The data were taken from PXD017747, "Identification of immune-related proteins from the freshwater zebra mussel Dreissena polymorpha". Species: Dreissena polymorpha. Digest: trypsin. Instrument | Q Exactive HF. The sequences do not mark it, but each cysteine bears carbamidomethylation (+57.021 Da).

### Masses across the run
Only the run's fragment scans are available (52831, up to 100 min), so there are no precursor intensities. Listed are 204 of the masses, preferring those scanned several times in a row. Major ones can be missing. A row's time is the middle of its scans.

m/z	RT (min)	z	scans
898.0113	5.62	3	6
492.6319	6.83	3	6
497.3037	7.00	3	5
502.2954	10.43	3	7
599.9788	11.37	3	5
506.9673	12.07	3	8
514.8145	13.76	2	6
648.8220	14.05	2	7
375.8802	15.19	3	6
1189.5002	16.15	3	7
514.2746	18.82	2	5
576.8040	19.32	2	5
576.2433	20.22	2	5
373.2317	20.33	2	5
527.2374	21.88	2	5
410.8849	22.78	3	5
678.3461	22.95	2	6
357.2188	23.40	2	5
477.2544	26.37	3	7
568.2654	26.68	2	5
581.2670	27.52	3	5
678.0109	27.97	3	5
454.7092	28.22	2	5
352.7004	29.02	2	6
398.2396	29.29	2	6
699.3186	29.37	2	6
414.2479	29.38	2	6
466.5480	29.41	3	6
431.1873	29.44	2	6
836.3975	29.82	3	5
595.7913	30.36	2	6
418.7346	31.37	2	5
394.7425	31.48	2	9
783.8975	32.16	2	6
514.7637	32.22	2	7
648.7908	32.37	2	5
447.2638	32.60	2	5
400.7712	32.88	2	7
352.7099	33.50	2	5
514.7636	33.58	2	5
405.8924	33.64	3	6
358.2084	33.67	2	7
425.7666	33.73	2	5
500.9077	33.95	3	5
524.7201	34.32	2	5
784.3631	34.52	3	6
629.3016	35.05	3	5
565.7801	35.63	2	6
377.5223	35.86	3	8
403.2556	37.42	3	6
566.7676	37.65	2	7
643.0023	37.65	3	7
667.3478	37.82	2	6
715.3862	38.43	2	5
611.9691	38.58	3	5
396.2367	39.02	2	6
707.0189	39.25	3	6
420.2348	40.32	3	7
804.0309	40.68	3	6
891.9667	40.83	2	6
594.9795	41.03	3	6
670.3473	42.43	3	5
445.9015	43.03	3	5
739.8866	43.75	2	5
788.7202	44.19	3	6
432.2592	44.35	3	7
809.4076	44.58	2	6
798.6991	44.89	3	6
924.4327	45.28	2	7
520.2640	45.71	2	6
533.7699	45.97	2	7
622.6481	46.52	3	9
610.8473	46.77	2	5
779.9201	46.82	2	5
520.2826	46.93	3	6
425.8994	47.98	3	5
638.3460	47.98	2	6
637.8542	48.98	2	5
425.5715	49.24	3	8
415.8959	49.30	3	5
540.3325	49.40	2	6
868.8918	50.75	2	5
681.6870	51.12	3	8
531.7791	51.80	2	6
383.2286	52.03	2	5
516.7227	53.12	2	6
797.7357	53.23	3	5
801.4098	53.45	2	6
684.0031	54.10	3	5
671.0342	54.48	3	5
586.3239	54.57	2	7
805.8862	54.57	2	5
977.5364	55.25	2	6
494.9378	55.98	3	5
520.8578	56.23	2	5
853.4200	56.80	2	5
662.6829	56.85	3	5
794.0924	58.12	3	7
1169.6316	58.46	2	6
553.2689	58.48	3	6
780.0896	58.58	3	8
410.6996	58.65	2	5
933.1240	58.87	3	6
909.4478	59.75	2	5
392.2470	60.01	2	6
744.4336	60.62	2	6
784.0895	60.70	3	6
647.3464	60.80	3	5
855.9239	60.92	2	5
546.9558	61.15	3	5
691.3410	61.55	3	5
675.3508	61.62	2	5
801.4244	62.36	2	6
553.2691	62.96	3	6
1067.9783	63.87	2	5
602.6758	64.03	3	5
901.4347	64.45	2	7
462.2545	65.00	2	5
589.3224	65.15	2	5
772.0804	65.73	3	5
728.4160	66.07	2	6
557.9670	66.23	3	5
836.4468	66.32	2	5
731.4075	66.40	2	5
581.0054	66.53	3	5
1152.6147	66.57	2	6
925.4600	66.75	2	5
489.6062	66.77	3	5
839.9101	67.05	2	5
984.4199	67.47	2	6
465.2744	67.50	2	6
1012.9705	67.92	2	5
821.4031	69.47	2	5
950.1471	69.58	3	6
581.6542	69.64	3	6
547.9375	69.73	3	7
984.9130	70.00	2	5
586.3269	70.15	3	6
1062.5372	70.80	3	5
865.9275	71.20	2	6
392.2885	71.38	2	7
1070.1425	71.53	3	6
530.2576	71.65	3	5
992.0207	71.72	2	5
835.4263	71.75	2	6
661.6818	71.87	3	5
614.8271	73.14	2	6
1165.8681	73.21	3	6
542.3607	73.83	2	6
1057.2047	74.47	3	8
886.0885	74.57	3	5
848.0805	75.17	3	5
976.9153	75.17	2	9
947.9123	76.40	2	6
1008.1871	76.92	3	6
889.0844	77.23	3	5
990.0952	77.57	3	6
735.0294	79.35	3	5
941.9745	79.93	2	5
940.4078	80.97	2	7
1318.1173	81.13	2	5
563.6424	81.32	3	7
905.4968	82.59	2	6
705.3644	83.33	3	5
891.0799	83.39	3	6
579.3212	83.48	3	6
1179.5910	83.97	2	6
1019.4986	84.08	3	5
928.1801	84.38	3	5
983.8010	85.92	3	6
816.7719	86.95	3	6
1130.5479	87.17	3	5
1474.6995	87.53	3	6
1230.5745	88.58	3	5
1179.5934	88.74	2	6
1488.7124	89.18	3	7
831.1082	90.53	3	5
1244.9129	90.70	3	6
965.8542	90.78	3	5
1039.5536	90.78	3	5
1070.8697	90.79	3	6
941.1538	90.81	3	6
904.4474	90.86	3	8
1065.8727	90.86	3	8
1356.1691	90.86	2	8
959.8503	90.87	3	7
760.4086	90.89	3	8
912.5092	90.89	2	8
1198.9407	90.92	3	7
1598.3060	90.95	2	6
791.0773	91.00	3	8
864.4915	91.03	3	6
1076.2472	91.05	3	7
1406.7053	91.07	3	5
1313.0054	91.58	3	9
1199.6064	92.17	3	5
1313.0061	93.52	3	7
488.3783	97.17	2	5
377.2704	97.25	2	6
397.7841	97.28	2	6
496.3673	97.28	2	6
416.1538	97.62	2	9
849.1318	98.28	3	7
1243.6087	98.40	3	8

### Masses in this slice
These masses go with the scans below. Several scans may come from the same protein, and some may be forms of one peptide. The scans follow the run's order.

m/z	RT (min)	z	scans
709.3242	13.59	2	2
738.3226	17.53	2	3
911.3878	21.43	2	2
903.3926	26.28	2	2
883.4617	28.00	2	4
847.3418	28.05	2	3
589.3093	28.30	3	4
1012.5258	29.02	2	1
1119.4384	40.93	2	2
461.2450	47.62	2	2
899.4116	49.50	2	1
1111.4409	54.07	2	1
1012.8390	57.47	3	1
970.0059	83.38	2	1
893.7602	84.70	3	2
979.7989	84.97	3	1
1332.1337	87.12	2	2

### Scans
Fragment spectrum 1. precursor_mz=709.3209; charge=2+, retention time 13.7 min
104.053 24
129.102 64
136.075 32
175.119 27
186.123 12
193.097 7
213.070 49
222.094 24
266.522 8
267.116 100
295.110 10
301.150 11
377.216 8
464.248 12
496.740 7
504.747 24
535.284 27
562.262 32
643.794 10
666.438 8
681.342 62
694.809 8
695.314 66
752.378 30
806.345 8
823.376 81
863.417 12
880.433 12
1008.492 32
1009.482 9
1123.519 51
Likeliest peptide: MYN(+0.98)GKQCASTTR
How sure: 90%
Source protein: Cellulase (DPMN_050895, A0A9D4HNF6)
Annotation:
104.053 24 imm(M)
129.102 64 ?
136.075 32 imm(Y)
175.119 27 y1
186.123 12 internal GK
193.097 7 ?
213.070 49 ?
222.094 24 ?
266.522 8 ?
267.116 100 a2
295.110 10 b2
301.150 11 internal N(+0.98)GK
377.216 8 y3
464.248 12 y4
496.740 7 ?
504.747 24 y9++
535.284 27 y5
562.262 32 y10++
643.794 10 y11++
666.438 8 ?
681.342 62 ?
694.809 8 ?
695.314 66 y6
752.378 30 ?
806.345 8 y7-NH3
823.376 81 y7
863.417 12 ?
880.433 12 ?
1008.492 32 y9
1009.482 9 ?
1123.519 51 y10

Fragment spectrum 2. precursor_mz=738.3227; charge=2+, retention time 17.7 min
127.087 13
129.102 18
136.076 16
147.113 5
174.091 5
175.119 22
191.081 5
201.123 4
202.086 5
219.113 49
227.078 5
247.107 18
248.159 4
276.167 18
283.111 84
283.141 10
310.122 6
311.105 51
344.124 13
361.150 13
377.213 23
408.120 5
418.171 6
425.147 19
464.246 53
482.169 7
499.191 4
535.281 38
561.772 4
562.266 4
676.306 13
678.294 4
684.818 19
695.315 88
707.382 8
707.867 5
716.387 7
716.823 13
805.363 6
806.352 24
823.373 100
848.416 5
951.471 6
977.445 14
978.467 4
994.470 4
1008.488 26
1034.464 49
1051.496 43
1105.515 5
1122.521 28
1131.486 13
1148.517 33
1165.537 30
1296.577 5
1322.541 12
Compared with scan 1, this peptide measures about 58.00 Da heavier. The peaks in common include that scan's y1, y3, y4, y5, y6 and y7.
Likeliest peptide: M(+15.99)YNGK(+43.01)QCASTTR
How sure: 90%
Source protein: Cellulase (DPMN_050895, A0A9D4HNF6)
Annotation:
127.087 13 ?
129.102 18 ?
136.076 16 imm(Y)
147.113 5 ?
174.091 5 ?
175.119 22 y1
191.081 5 ?
201.123 4 ?
202.086 5 ?
219.113 49 ?
227.078 5 ?
247.107 18 b2-CH4SO
248.159 4 ?
276.167 18 y2
283.111 84 a2
283.141 10 ?
310.122 6 ?
311.105 51 b2
344.124 13 ?
361.150 13 b3-CH4SO
377.213 23 y3
408.120 5 b3-NH3
418.171 6 b4-CH4SO
425.147 19 b3
464.246 53 y4
482.169 7 b4
499.191 4 ?
535.281 38 y5
561.772 4 ?
562.266 4 ?
676.306 13 ?
678.294 4 y6-NH3
684.818 19 ?
695.315 88 y6
707.382 8 ?
707.867 5 ?
716.387 7 ?
716.823 13 ?
805.363 6 y7-H2O
806.352 24 y7-NH3
823.373 100 y7
848.416 5 ?
951.471 6 ?
977.445 14 y8-NH3
978.467 4 ?
994.470 4 y8
1008.488 26 ?
1034.464 49 y9-NH3
1051.496 43 y9
1105.515 5 ?
1122.521 28 ?
1131.486 13 ?
1148.517 33 y10-NH3
1165.537 30 y10
1296.577 5 ?
1322.541 12 ?

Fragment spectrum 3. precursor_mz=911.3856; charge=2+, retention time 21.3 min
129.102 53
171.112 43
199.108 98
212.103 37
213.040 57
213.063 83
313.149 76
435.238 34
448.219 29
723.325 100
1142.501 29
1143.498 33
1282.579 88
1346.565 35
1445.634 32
Likeliest peptide: TPNYGM(+15.99)YQQCQCKK
How sure: 90%
Source protein: Cellulase (DPMN_050895, A0A9D4HNF6)
Annotation:
129.102 53 y1-H2O
171.112 43 a2
199.108 98 b2
212.103 37 internal PN
213.040 57 ?
213.063 83 ?
313.149 76 b3
435.238 34 y3
448.219 29 ?
723.325 100 y5
1142.501 29 y8
1143.498 33 y8 M+1
1282.579 88 ?
1346.565 35 y10
1445.634 32 y11-CH4SO

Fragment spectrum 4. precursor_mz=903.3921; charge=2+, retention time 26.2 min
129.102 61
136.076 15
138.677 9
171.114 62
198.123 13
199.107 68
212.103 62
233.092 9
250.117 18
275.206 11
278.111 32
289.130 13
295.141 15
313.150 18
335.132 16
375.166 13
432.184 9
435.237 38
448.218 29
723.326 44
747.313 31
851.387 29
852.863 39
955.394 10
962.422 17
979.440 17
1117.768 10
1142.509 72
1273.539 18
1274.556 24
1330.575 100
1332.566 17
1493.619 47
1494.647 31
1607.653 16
Against scan 3, the neutral mass is about 15.99 Da lighter. Recurring here: scan 3's b2, b3, y3, y5 and y8. Moved by the same mass: scan 3's y10 to 1330.575.
Likeliest peptide: TPNYGMYQQCQCKK
How sure: 99%
Source protein: Cellulase (DPMN_050895, A0A9D4HNF6)
Annotation:
129.102 61 y1-H2O
136.076 15 imm(Y)
138.677 9 ?
171.114 62 a2
198.123 13 ?
199.107 68 b2
212.103 62 internal PN
233.092 9 ?
250.117 18 internal NY-CO
275.206 11 y2
278.111 32 internal NY
289.130 13 internal CK
295.141 15 b3-H2O
313.150 18 b3
335.132 16 internal NYG
375.166 13 internal PNY
432.184 9 internal PNYG
435.237 38 y3
448.218 29 ?
723.326 44 y5
747.313 31 y11++
851.387 29 y6
852.863 39 y13++
955.394 10 b8
962.422 17 y7-NH3
979.440 17 y7
1117.768 10 ?
1142.509 72 y8
1273.539 18 y9
1274.556 24 ?
1330.575 100 y10
1332.566 17 ?
1493.619 47 y11
1494.647 31 ?
1607.653 16 y12

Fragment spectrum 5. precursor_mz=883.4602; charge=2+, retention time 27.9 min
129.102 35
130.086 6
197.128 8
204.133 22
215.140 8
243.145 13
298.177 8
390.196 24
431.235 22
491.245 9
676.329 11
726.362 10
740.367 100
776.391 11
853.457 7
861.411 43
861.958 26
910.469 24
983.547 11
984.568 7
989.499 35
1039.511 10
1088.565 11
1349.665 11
Likeliest peptide: LTTTGGFVKGQGGATGEGK
How sure: 99%
Source protein: Cellulase (DPMN_050895, A0A9D4HNF6)
Annotation:
129.102 35 y1-H2O
130.086 6 y1-NH3
197.128 8 b2-H2O
204.133 22 y2
215.140 8 b2
243.145 13 ?
298.177 8 b3-H2O
390.196 24 y4
431.235 22 ?
491.245 9 y5
676.329 11 y8
726.362 10 ?
740.367 100 ?
776.391 11 y17++
853.457 7 ?
861.411 43 y10
861.958 26 ?
910.469 24 ?
983.547 11 ?
984.568 7 ?
989.499 35 y11
1039.511 10 ?
1088.565 11 y12
1349.665 11 y15

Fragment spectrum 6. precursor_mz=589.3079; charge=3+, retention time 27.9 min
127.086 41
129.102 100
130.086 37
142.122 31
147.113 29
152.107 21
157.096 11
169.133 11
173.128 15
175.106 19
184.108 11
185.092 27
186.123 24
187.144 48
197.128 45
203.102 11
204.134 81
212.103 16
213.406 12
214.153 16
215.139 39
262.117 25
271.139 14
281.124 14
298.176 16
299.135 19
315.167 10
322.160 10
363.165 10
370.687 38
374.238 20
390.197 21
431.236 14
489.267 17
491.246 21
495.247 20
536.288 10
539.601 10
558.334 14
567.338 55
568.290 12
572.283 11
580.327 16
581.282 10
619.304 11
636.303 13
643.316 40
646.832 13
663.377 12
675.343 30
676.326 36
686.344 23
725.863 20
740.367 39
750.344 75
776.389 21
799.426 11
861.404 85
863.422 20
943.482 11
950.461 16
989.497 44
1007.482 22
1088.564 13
Same neutral mass as scan 5, at another charge and at about the same time. Recurring here: that scan's y2, y4, y5, y8, y10, y11, y12 and y17++.
Likeliest peptide: LTTTGGFVKGQGGATGEGK
How sure: 99%
Source protein: Cellulase (DPMN_050895, A0A9D4HNF6)
Annotation:
127.086 41 ?
129.102 100 y1-H2O
130.086 37 y1-NH3
142.122 31 ?
147.113 29 y1
152.107 21 ?
157.096 11 ?
169.133 11 ?
173.128 15 ?
175.106 19 ?
184.108 11 ?
185.092 27 ?
186.123 24 y2-H2O
187.144 48 a2
197.128 45 b2-H2O
203.102 11 ?
204.134 81 y2
212.103 16 ?
213.406 12 ?
214.153 16 ?
215.139 39 b2
262.117 25 internal GGF
271.139 14 ?
281.124 14 ?
298.176 16 b3-H2O
299.135 19 ?
315.167 10 y3-H2O
322.160 10 ?
363.165 10 internal TGGF
370.687 38 ?
374.238 20 ?
390.197 21 y4
431.236 14 ?
489.267 17 ?
491.246 21 y5
495.247 20 ?
536.288 10 ?
539.601 10 ?
558.334 14 ?
567.338 55 ?
568.290 12 ?
572.283 11 ?
580.327 16 ?
581.282 10 ?
619.304 11 y7
636.303 13 ?
643.316 40 ?
646.832 13 y14++
663.377 12 ?
675.343 30 y15++
676.326 36 y8
686.344 23 ?
725.863 20 y16++
740.367 39 ?
750.344 75 ?
776.389 21 y17++
799.426 11 ?
861.404 85 y10
863.422 20 ?
943.482 11 ?
950.461 16 ?
989.497 44 y11
1007.482 22 ?
1088.564 13 y12

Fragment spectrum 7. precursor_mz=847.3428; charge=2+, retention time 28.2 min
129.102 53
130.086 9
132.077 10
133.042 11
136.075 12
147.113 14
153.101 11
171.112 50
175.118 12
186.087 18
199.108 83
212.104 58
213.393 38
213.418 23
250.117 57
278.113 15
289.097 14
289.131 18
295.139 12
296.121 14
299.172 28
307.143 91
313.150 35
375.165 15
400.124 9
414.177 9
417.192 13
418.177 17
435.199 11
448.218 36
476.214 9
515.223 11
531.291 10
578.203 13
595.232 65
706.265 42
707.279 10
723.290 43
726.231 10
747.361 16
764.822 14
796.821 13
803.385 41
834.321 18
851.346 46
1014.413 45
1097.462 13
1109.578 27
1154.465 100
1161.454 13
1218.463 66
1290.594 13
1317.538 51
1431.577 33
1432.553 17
Compared with scan 3, this peptide measures about 128.09 Da lighter. The peaks in common include scan 3's b2 and b3. Shifted by that mass: that scan's y3 to 307.143 (y2 here), y5 to 595.232 (y4 here), y8 to 1014.413 (y7 here), y10 to 1218.463 (y9 here).
Likeliest peptide: TPNYGM(+15.99)YQQCQCK
How sure: 99%
Source protein: Cellulase (DPMN_050895, A0A9D4HNF6)
Annotation:
129.102 53 y1-H2O
130.086 9 y1-NH3
132.077 10 ?
133.042 11 imm(C(cam))
136.075 12 imm(Y)
147.113 14 y1
153.101 11 ?
171.112 50 a2
175.118 12 ?
186.087 18 ?
199.108 83 b2
212.104 58 internal PN
213.393 38 ?
213.418 23 ?
250.117 57 internal NY-CO
278.113 15 internal NY
289.097 14 internal QC
289.131 18 y2-H2O
295.139 12 b3-H2O
296.121 14 b3-NH3
299.172 28 ?
307.143 91 y2
313.150 35 b3
375.165 15 internal PNY
400.124 9 ?
414.177 9 ?
417.192 13 y3-H2O
418.177 17 y3-NH3
435.199 11 y3
448.218 36 a4
476.214 9 b4
515.223 11 b5-H2O
531.291 10 ?
578.203 13 y4-NH3
595.232 65 y4
706.265 42 y5-NH3
707.279 10 ?
723.290 43 y5
726.231 10 ?
747.361 16 ?
764.822 14 y12-CH4SO++
796.821 13 y12++
803.385 41 ?
834.321 18 y6-NH3
851.346 46 y6
1014.413 45 y7
1097.462 13 ?
1109.578 27 ?
1154.465 100 y9-CH4SO
1161.454 13 y8
1218.463 66 y9
1290.594 13 ?
1317.538 51 y10-CH4SO
1431.577 33 y11-CH4SO
1432.553 17 ?

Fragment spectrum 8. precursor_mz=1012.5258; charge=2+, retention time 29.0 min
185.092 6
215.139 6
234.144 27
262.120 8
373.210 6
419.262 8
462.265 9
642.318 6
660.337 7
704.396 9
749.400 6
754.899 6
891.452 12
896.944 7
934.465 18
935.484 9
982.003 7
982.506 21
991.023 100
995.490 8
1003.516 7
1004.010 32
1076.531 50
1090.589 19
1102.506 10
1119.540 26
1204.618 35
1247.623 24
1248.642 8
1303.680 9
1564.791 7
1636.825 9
Likeliest peptide: LTTTGGFVKGQGGATGEGK(+43.01)SK
How sure: 35%
Source protein: Cellulase (DPMN_050895, A0A9D4HNF6), if the peptide is right
Annotation:
185.092 6 ?
215.139 6 b2
234.144 27 y2
262.120 8 internal GGF
373.210 6 ?
419.262 8 ?
462.265 9 y4
642.318 6 ?
660.337 7 b7-H2O
704.396 9 ?
749.400 6 ?
754.899 6 ?
891.452 12 ?
896.944 7 y19-NH3++
934.465 18 y10
935.484 9 ?
982.003 7 ?
982.506 21 ?
991.023 100 ?
995.490 8 ?
1003.516 7 parent-H2O++
1004.010 32 parent-NH3++
1076.531 50 ?
1090.589 19 b11
1102.506 10 y12-NH3
1119.540 26 y12
1204.618 35 b13
1247.623 24 y13
1248.642 8 ?
1303.680 9 ?
1564.791 7 ?
1636.825 9 ?

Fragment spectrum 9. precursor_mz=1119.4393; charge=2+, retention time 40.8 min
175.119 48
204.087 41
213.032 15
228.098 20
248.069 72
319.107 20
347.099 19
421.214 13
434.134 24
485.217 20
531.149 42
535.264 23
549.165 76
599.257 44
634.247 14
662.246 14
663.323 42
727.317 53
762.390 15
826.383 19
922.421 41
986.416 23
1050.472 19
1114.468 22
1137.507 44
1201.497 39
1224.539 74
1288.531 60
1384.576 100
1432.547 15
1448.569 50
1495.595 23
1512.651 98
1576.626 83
Likeliest peptide: SCADDIQCSSQCVQNYM(+15.99)R
How sure: 99%
Source protein: lysozyme (DPMN_180272, A0A9D4EFK7)
Annotation:
175.119 48 y1
204.087 41 ?
213.032 15 ?
228.098 20 ?
248.069 72 b2
319.107 20 b3
347.099 19 internal CAD
421.214 13 ?
434.134 24 b4
485.217 20 y3
531.149 42 b5-H2O
535.264 23 y4-CH4SO
549.165 76 b5
599.257 44 y4
634.247 14 a6
662.246 14 b6
663.323 42 y5-CH4SO
727.317 53 y5
762.390 15 y6-CH4SO
826.383 19 y6
922.421 41 y7-CH4SO
986.416 23 y7
1050.472 19 y8-CH4SO
1114.468 22 y8
1137.507 44 y9-CH4SO
1201.497 39 y9
1224.539 74 y10-CH4SO
1288.531 60 y10
1384.576 100 y11-CH4SO
1432.547 15 ?
1448.569 50 y11
1495.595 23 ?
1512.651 98 ?
1576.626 83 y12

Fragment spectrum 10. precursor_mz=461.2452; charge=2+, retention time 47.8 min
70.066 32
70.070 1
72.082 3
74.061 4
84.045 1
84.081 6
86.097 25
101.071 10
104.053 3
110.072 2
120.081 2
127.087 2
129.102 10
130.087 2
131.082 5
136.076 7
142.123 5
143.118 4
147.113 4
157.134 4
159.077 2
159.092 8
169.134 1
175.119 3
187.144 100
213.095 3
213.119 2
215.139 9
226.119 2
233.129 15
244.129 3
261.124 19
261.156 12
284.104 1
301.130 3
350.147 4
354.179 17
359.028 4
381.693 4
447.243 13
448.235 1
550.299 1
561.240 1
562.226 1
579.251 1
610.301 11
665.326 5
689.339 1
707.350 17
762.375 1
Likeliest peptide: TIPYWNK
How sure: 99%
Source protein: lysozyme (DPMN_180272, A0A9D4EFK7)
Annotation:
70.066 32 imm(P)
70.070 1 ?
72.082 3 ?
74.061 4 a1
84.045 1 ?
84.081 6 imm(K-NH3)
86.097 25 imm(L/I)
101.071 10 ?
104.053 3 ?
110.072 2 ?
120.081 2 ?
127.087 2 ?
129.102 10 y1-H2O
130.087 2 y1-NH3
131.082 5 ?
136.076 7 imm(Y)
142.123 5 ?
143.118 4 ?
147.113 4 y1
157.134 4 ?
159.077 2 ?
159.092 8 imm(W)
169.134 1 ?
175.119 3 ?
187.144 100 a2
213.095 3 ?
213.119 2 ?
215.139 9 b2
226.119 2 ?
233.129 15 internal PY-CO
244.129 3 y2-NH3
261.124 19 internal PY
261.156 12 y2
284.104 1 ?
301.130 3 internal WN
350.147 4 internal YW
354.179 17 y5++
359.028 4 ?
381.693 4 ?
447.243 13 y3
448.235 1 ?
550.299 1 ?
561.240 1 ?
562.226 1 ?
579.251 1 ?
610.301 11 y4
665.326 5 ?
689.339 1 ?
707.350 17 y5
762.375 1 ?

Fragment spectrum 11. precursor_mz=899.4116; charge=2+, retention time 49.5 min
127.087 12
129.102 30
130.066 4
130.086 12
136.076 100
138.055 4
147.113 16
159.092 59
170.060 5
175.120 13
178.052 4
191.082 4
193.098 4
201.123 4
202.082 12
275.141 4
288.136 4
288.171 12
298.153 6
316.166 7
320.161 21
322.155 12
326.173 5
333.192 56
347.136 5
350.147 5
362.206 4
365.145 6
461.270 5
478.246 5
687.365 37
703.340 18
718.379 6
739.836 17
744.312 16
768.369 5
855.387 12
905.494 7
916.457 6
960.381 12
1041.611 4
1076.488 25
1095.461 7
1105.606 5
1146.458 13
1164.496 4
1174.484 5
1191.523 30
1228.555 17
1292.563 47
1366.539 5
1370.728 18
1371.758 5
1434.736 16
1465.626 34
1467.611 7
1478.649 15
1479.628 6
Likeliest peptide: VGYWTDCGRPGTDWK
How sure: 90%
Source protein: lysozyme (DPMN_180272, A0A9D4EFK7)
Annotation:
127.087 12 ?
129.102 30 a2
130.066 4 ?
130.086 12 y1-NH3
136.076 100 imm(Y)
138.055 4 ?
147.113 16 y1
159.092 59 imm(W)
170.060 5 ?
175.120 13 ?
178.052 4 ?
191.082 4 ?
193.098 4 ?
201.123 4 ?
202.082 12 ?
275.141 4 ?
288.136 4 internal WT
288.171 12 ?
298.153 6 ?
316.166 7 y2-NH3
320.161 21 b3
322.155 12 internal YW-CO
326.173 5 ?
333.192 56 y2
347.136 5 ?
350.147 5 internal YW
362.206 4 ?
365.145 6 ?
461.270 5 ?
478.246 5 ?
687.365 37 ?
703.340 18 y6
718.379 6 ?
739.836 17 y12++
744.312 16 ?
768.369 5 ?
855.387 12 ?
905.494 7 ?
916.457 6 y8
960.381 12 ?
1041.611 4 ?
1076.488 25 y9
1095.461 7 b9
1105.606 5 ?
1146.458 13 ?
1164.496 4 ?
1174.484 5 y10-NH3
1191.523 30 y10
1228.555 17 ?
1292.563 47 y11
1366.539 5 ?
1370.728 18 ?
1371.758 5 ?
1434.736 16 ?
1465.626 34 b13
1467.611 7 ?
1478.649 15 y12
1479.628 6 ?

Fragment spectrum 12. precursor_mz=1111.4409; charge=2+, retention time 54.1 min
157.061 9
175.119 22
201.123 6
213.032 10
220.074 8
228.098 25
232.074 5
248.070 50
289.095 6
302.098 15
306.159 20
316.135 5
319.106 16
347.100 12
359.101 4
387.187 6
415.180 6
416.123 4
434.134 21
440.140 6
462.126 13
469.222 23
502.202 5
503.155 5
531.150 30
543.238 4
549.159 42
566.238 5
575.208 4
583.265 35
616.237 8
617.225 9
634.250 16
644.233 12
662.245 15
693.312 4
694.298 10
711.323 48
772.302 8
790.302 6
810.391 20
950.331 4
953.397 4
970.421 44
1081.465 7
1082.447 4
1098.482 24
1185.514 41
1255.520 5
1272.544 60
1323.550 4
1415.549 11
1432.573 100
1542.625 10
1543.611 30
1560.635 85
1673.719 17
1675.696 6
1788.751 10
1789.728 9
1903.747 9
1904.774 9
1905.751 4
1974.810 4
Compared with scan 9, this peptide measures about 16.00 Da lighter. Recurring here: scan 9's b2, b3, b4, b5, b6 and y1. Shifted by that mass: that scan's y3 to 469.222, y4 to 583.265, y5 to 711.323, y6 to 810.391, y7 to 970.421.
Likeliest peptide: SCADDIQCSSQCVQNYMR
How sure: 99%
Source protein: lysozyme (DPMN_180272, A0A9D4EFK7)
Annotation:
157.061 9 ?
175.119 22 y1
201.123 6 ?
213.032 10 ?
220.074 8 a2
228.098 25 ?
232.074 5 internal CA
248.070 50 b2
289.095 6 internal QC
302.098 15 internal ADD
306.159 20 y2
316.135 5 ?
319.106 16 b3
347.100 12 internal CAD
359.101 4 ?
387.187 6 ?
415.180 6 internal ADDI
416.123 4 b4-H2O
434.134 21 b4
440.140 6 ?
462.126 13 internal CADD
469.222 23 y3
502.202 5 ?
503.155 5 ?
531.150 30 b5-H2O
543.238 4 ?
549.159 42 b5
566.238 5 y4-NH3
575.208 4 ?
583.265 35 y4
616.237 8 ?
617.225 9 ?
634.250 16 a6
644.233 12 b6-H2O
662.245 15 b6
693.312 4 ?
694.298 10 y5-NH3
711.323 48 y5
772.302 8 ?
790.302 6 b7
810.391 20 y6
950.331 4 b8
953.397 4 y7-NH3
970.421 44 y7
1081.465 7 ?
1082.447 4 ?
1098.482 24 y8
1185.514 41 y9
1255.520 5 y10-NH3
1272.544 60 y10
1323.550 4 ?
1415.549 11 y11-NH3
1432.573 100 y11
1542.625 10 y12-H2O
1543.611 30 y12-NH3
1560.635 85 y12
1673.719 17 y13
1675.696 6 ?
1788.751 10 y14
1789.728 9 ?
1903.747 9 ?
1904.774 9 ?
1905.751 4 ?
1974.810 4 y16

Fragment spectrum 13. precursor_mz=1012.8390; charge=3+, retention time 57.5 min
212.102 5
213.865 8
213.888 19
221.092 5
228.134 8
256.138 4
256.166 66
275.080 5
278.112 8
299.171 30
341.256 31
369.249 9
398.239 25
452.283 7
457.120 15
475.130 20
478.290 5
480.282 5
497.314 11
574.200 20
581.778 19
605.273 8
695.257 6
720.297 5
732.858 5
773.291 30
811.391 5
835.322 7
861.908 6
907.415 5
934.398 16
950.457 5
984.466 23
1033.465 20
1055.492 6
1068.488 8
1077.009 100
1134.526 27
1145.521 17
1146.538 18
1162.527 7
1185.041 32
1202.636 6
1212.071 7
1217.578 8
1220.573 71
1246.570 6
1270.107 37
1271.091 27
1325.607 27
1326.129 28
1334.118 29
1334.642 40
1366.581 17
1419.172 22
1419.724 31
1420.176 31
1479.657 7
Likeliest peptide: none found

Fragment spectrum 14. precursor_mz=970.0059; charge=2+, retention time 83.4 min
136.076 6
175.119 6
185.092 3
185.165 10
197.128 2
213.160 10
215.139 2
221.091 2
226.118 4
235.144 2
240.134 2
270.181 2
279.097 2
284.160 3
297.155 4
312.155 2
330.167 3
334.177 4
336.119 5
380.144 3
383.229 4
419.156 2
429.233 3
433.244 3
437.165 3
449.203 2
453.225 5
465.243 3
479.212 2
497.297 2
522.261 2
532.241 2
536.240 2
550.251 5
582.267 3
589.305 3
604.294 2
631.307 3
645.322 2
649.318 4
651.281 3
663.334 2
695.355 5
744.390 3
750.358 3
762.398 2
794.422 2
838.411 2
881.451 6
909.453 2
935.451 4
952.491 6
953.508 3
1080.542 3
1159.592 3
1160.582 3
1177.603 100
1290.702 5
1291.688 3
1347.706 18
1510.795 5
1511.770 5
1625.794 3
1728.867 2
Likeliest peptide: VLTDYGLPQASVIEMFR
How sure: 99%
Source protein: EF-hand domain-containing protein (DPMN_014592, A0A9D4N6A1)
Annotation:
136.076 6 imm(Y)
175.119 6 y1
185.092 3 ?
185.165 10 a2
197.128 2 internal LT-H2O
213.160 10 b2
215.139 2 internal LT
221.091 2 internal YG
226.118 4 internal PQ
235.144 2 ?
240.134 2 ?
270.181 2 ?
279.097 2 internal DY
284.160 3 ?
297.155 4 internal PQA
312.155 2 internal LTD-H2O
330.167 3 internal LTD
334.177 4 internal YGL
336.119 5 internal DYG
380.144 3 internal TDY
383.229 4 ?
419.156 2 ?
429.233 3 b4
433.244 3 ?
437.165 3 internal TDYG
449.203 2 internal DYGL
453.225 5 y3
465.243 3 ?
479.212 2 ?
497.297 2 ?
522.261 2 ?
532.241 2 ?
536.240 2 ?
550.251 5 ?
582.267 3 y4
589.305 3 y10++
604.294 2 ?
631.307 3 b6-H2O
645.322 2 ?
649.318 4 b6
651.281 3 ?
663.334 2 ?
695.355 5 y5
744.390 3 b7-H2O
750.358 3 ?
762.398 2 b7
794.422 2 y6
838.411 2 ?
881.451 6 y7
909.453 2 ?
935.451 4 ?
952.491 6 y8
953.508 3 ?
1080.542 3 y9
1159.592 3 y10-H2O
1160.582 3 y10-NH3
1177.603 100 y10
1290.702 5 y11
1291.688 3 ?
1347.706 18 y12
1510.795 5 ?
1511.770 5 ?
1625.794 3 y14
1728.867 2 ?

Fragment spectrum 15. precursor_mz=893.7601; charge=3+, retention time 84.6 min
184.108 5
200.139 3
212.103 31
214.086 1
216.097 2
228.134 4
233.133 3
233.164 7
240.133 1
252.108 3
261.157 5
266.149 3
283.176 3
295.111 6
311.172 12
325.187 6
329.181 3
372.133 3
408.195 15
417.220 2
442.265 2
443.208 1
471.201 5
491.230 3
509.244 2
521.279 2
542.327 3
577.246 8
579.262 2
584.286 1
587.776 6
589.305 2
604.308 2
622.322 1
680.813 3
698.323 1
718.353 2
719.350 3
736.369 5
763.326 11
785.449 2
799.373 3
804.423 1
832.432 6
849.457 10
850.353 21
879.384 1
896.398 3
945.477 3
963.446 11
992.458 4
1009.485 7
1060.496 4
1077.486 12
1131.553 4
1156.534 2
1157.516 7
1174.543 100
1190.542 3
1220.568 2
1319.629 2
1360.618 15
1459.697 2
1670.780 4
Likeliest peptide: IFM(+15.99)ITNLCPNVWPNLSWCNQR
How sure: 99%
Source protein: Cellulase (DPMN_050895, A0A9D4HNF6)
Annotation:
184.108 5 internal PN-CO
200.139 3 internal NL-CO
212.103 31 internal PN
214.086 1 ?
216.097 2 internal TN
228.134 4 internal NL
233.133 3 ?
233.164 7 a2
240.133 1 ?
252.108 3 ?
261.157 5 b2
266.149 3 ?
283.176 3 ?
295.111 6 internal FM(+15.99)
311.172 12 internal PNV
325.187 6 internal PNL
329.181 3 internal ITN
372.133 3 internal CPN
408.195 15 b3
417.220 2 y3
442.265 2 internal ITNL
443.208 1 ?
471.201 5 internal CPNV
491.230 3 ?
509.244 2 internal FM(+15.99)IT
521.279 2 b4
542.327 3 ?
577.246 8 y4
579.262 2 y9-NH3++
584.286 1 ?
587.776 6 y9++
589.305 2 ?
604.308 2 b5-H2O
622.322 1 b5
680.813 3 y10++
698.323 1 ?
718.353 2 b6-H2O
719.350 3 b6-NH3
736.369 5 b6
763.326 11 y5
785.449 2 b7-CH4SO
799.373 3 ?
804.423 1 ?
832.432 6 b7-NH3
849.457 10 b7
850.353 21 y6
879.384 1 ?
896.398 3 ?
945.477 3 ?
963.446 11 y7
992.458 4 b8-NH3
1009.485 7 b8
1060.496 4 ?
1077.486 12 y8
1131.553 4 ?
1156.534 2 y9-H2O
1157.516 7 y9-NH3
1174.543 100 y9
1190.542 3 ?
1220.568 2 b10
1319.629 2 b11
1360.618 15 y10
1459.697 2 y11
1670.780 4 y13

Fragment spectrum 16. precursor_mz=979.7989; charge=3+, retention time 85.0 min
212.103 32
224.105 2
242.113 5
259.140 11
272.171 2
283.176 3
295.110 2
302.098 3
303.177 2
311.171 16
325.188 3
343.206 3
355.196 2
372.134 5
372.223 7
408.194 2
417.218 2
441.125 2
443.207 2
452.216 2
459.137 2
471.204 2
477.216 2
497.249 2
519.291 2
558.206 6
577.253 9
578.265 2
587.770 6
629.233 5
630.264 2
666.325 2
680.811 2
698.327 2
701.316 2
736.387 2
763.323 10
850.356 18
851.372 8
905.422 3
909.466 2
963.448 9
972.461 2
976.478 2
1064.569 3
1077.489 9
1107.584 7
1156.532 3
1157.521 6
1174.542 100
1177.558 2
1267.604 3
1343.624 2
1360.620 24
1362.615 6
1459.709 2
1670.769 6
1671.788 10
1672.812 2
Relative to scan 15, this peptide measures about 258.12 Da heavier. Shared peaks include scan 15's y7, y8, y9, y9++, y10, y10++, y11 and y13. Shifted by that mass: scan 15's b3 to 666.325 (b5 here), b7 to 1107.584 (b9 here), b8 to 1267.604 (b10 here).
Likeliest peptide: SK(+43.01)IFM(+15.99)ITNLCPNVWPNLSWCNQR
How sure: 85%
Source protein: Cellulase (DPMN_050895, A0A9D4HNF6)
Annotation:
212.103 32 internal PN
224.105 2 ?
242.113 5 b2-NH3
259.140 11 b2
272.171 2 ?
283.176 3 ?
295.110 2 internal FM(+15.99)
302.098 3 ?
303.177 2 y2
311.171 16 internal PNV
325.188 3 internal PNL
343.206 3 ?
355.196 2 b3-NH3
372.134 5 internal CPN
372.223 7 b3
408.194 2 internal IFM(+15.99)
417.218 2 y3
441.125 2 ?
443.207 2 ?
452.216 2 ?
459.137 2 ?
471.204 2 internal CPNV
477.216 2 ?
497.249 2 internal PNVW
519.291 2 b4
558.206 6 ?
577.253 9 y4
578.265 2 ?
587.770 6 y9++
629.233 5 ?
630.264 2 ?
666.325 2 b5
680.811 2 y10++
698.327 2 ?
701.316 2 ?
736.387 2 ?
763.323 10 y5
850.356 18 y6
851.372 8 ?
905.422 3 ?
909.466 2 ?
963.448 9 y7
972.461 2 y15++
976.478 2 b8-H2O
1064.569 3 ?
1077.489 9 y8
1107.584 7 b9
1156.532 3 y9-H2O
1157.521 6 y9-NH3
1174.542 100 y9
1177.558 2 ?
1267.604 3 b10
1343.624 2 ?
1360.620 24 y10
1362.615 6 ?
1459.709 2 y11
1670.769 6 y13
1671.788 10 ?
1672.812 2 ?

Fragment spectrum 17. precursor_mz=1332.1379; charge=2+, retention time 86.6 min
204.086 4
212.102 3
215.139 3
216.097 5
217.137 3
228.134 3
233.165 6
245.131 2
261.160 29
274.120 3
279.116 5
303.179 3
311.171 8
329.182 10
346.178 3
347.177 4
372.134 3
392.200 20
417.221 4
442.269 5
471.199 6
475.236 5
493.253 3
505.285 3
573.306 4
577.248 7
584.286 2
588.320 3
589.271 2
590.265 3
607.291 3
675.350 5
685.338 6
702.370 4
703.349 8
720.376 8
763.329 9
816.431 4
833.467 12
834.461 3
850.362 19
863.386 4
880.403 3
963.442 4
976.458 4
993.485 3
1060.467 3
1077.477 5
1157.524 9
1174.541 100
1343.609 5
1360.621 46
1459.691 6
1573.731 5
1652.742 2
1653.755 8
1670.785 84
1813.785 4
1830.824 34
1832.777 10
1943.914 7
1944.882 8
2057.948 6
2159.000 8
Against scan 15, the neutral mass is about 16.00 Da lighter. The peaks in common include scan 15's y5, y6, y7, y8, y9, y10, y11 and y13. Moved by the same mass: that scan's b3 to 392.200, b4 to 505.285, b6 to 720.376, b7 to 833.467, b8 to 993.485.
Likeliest peptide: IFMITNLCPNVWPNLSWCNQR
How sure: 99%
Source protein: Cellulase (DPMN_050895, A0A9D4HNF6)
Annotation:
204.086 4 ?
212.102 3 internal PN
215.139 3 internal IT
216.097 5 internal TN
217.137 3 internal MI-CO
228.134 3 internal NL
233.165 6 a2
245.131 2 internal MI
261.160 29 b2
274.120 3 internal LC
279.116 5 internal FM
303.179 3 y2
311.171 8 internal PNV
329.182 10 internal ITN
346.178 3 internal MIT
347.177 4 ?
372.134 3 internal CPN
392.200 20 b3
417.221 4 y3
442.269 5 internal ITNL
471.199 6 internal CPNV
475.236 5 ?
493.253 3 ?
505.285 3 b4
573.306 4 ?
577.248 7 y4
584.286 2 ?
588.320 3 b5-H2O
589.271 2 ?
590.265 3 ?
607.291 3 ?
675.350 5 ?
685.338 6 ?
702.370 4 b6-H2O
703.349 8 b6-NH3
720.376 8 b6
763.329 9 y5
816.431 4 b7-NH3
833.467 12 b7
834.461 3 ?
850.362 19 y6
863.386 4 ?
880.403 3 ?
963.442 4 y7
976.458 4 b8-NH3
993.485 3 b8
1060.467 3 y8-NH3
1077.477 5 y8
1157.524 9 y9-NH3
1174.541 100 y9
1343.609 5 y10-NH3
1360.621 46 y10
1459.691 6 y11
1573.731 5 y12
1652.742 2 ?
1653.755 8 y13-NH3
1670.785 84 y13
1813.785 4 y14-NH3
1830.824 34 y14
1832.777 10 ?
1943.914 7 y15
1944.882 8 ?
2057.948 6 y16
2159.000 8 y17

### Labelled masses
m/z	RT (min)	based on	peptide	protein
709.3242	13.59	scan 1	MYN(+0.98)GKQCASTTR	Cellulase (A0A9D4HNF6)
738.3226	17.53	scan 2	M(+15.99)YNGK(+43.01)QCASTTR	Cellulase (A0A9D4HNF6)
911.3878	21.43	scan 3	TPNYGM(+15.99)YQQCQCKK	Cellulase (A0A9D4HNF6)
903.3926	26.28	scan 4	TPNYGMYQQCQCKK	Cellulase (A0A9D4HNF6)
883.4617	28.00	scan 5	LTTTGGFVKGQGGATGEGK	Cellulase (A0A9D4HNF6)
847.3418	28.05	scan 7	TPNYGM(+15.99)YQQCQCK	Cellulase (A0A9D4HNF6)
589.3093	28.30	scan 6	LTTTGGFVKGQGGATGEGK	Cellulase (A0A9D4HNF6)
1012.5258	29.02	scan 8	LTTTGGFVKGQGGATGEGK(+43.01)SK (only a guess)	Cellulase (A0A9D4HNF6), if the peptide is right
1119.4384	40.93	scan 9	SCADDIQCSSQCVQNYM(+15.99)R	lysozyme (A0A9D4EFK7)
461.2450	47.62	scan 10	TIPYWNK	lysozyme (A0A9D4EFK7)
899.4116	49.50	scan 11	VGYWTDCGRPGTDWK	lysozyme (A0A9D4EFK7)
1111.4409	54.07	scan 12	SCADDIQCSSQCVQNYMR	lysozyme (A0A9D4EFK7)
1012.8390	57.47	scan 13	unknown	-
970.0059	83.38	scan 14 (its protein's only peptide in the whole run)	VLTDYGLPQASVIEMFR	EF-hand domain-containing protein (A0A9D4N6A1) (rests on one peptide)
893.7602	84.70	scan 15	IFM(+15.99)ITNLCPNVWPNLSWCNQR	Cellulase (A0A9D4HNF6)
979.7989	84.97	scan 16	SK(+43.01)IFM(+15.99)ITNLCPNVWPNLSWCNQR	Cellulase (A0A9D4HNF6)
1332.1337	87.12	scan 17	IFMITNLCPNVWPNLSWCNQR	Cellulase (A0A9D4HNF6)

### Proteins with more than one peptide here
- Scans 1, 2, 3, 4, 5, 6, 7, 15, 16 and 17: 6 peptides of Cellulase (DPMN_050895, A0A9D4HNF6). These scans cover residues 29-40, 94-135 and 185-198 of its 206 residues. Scan 8 may belong here too.
- Scans 9, 10, 11 and 12: 3 peptides of lysozyme (DPMN_180272, A0A9D4EFK7). These scans cover residues 149-181 and 212-218 of its 228 residues.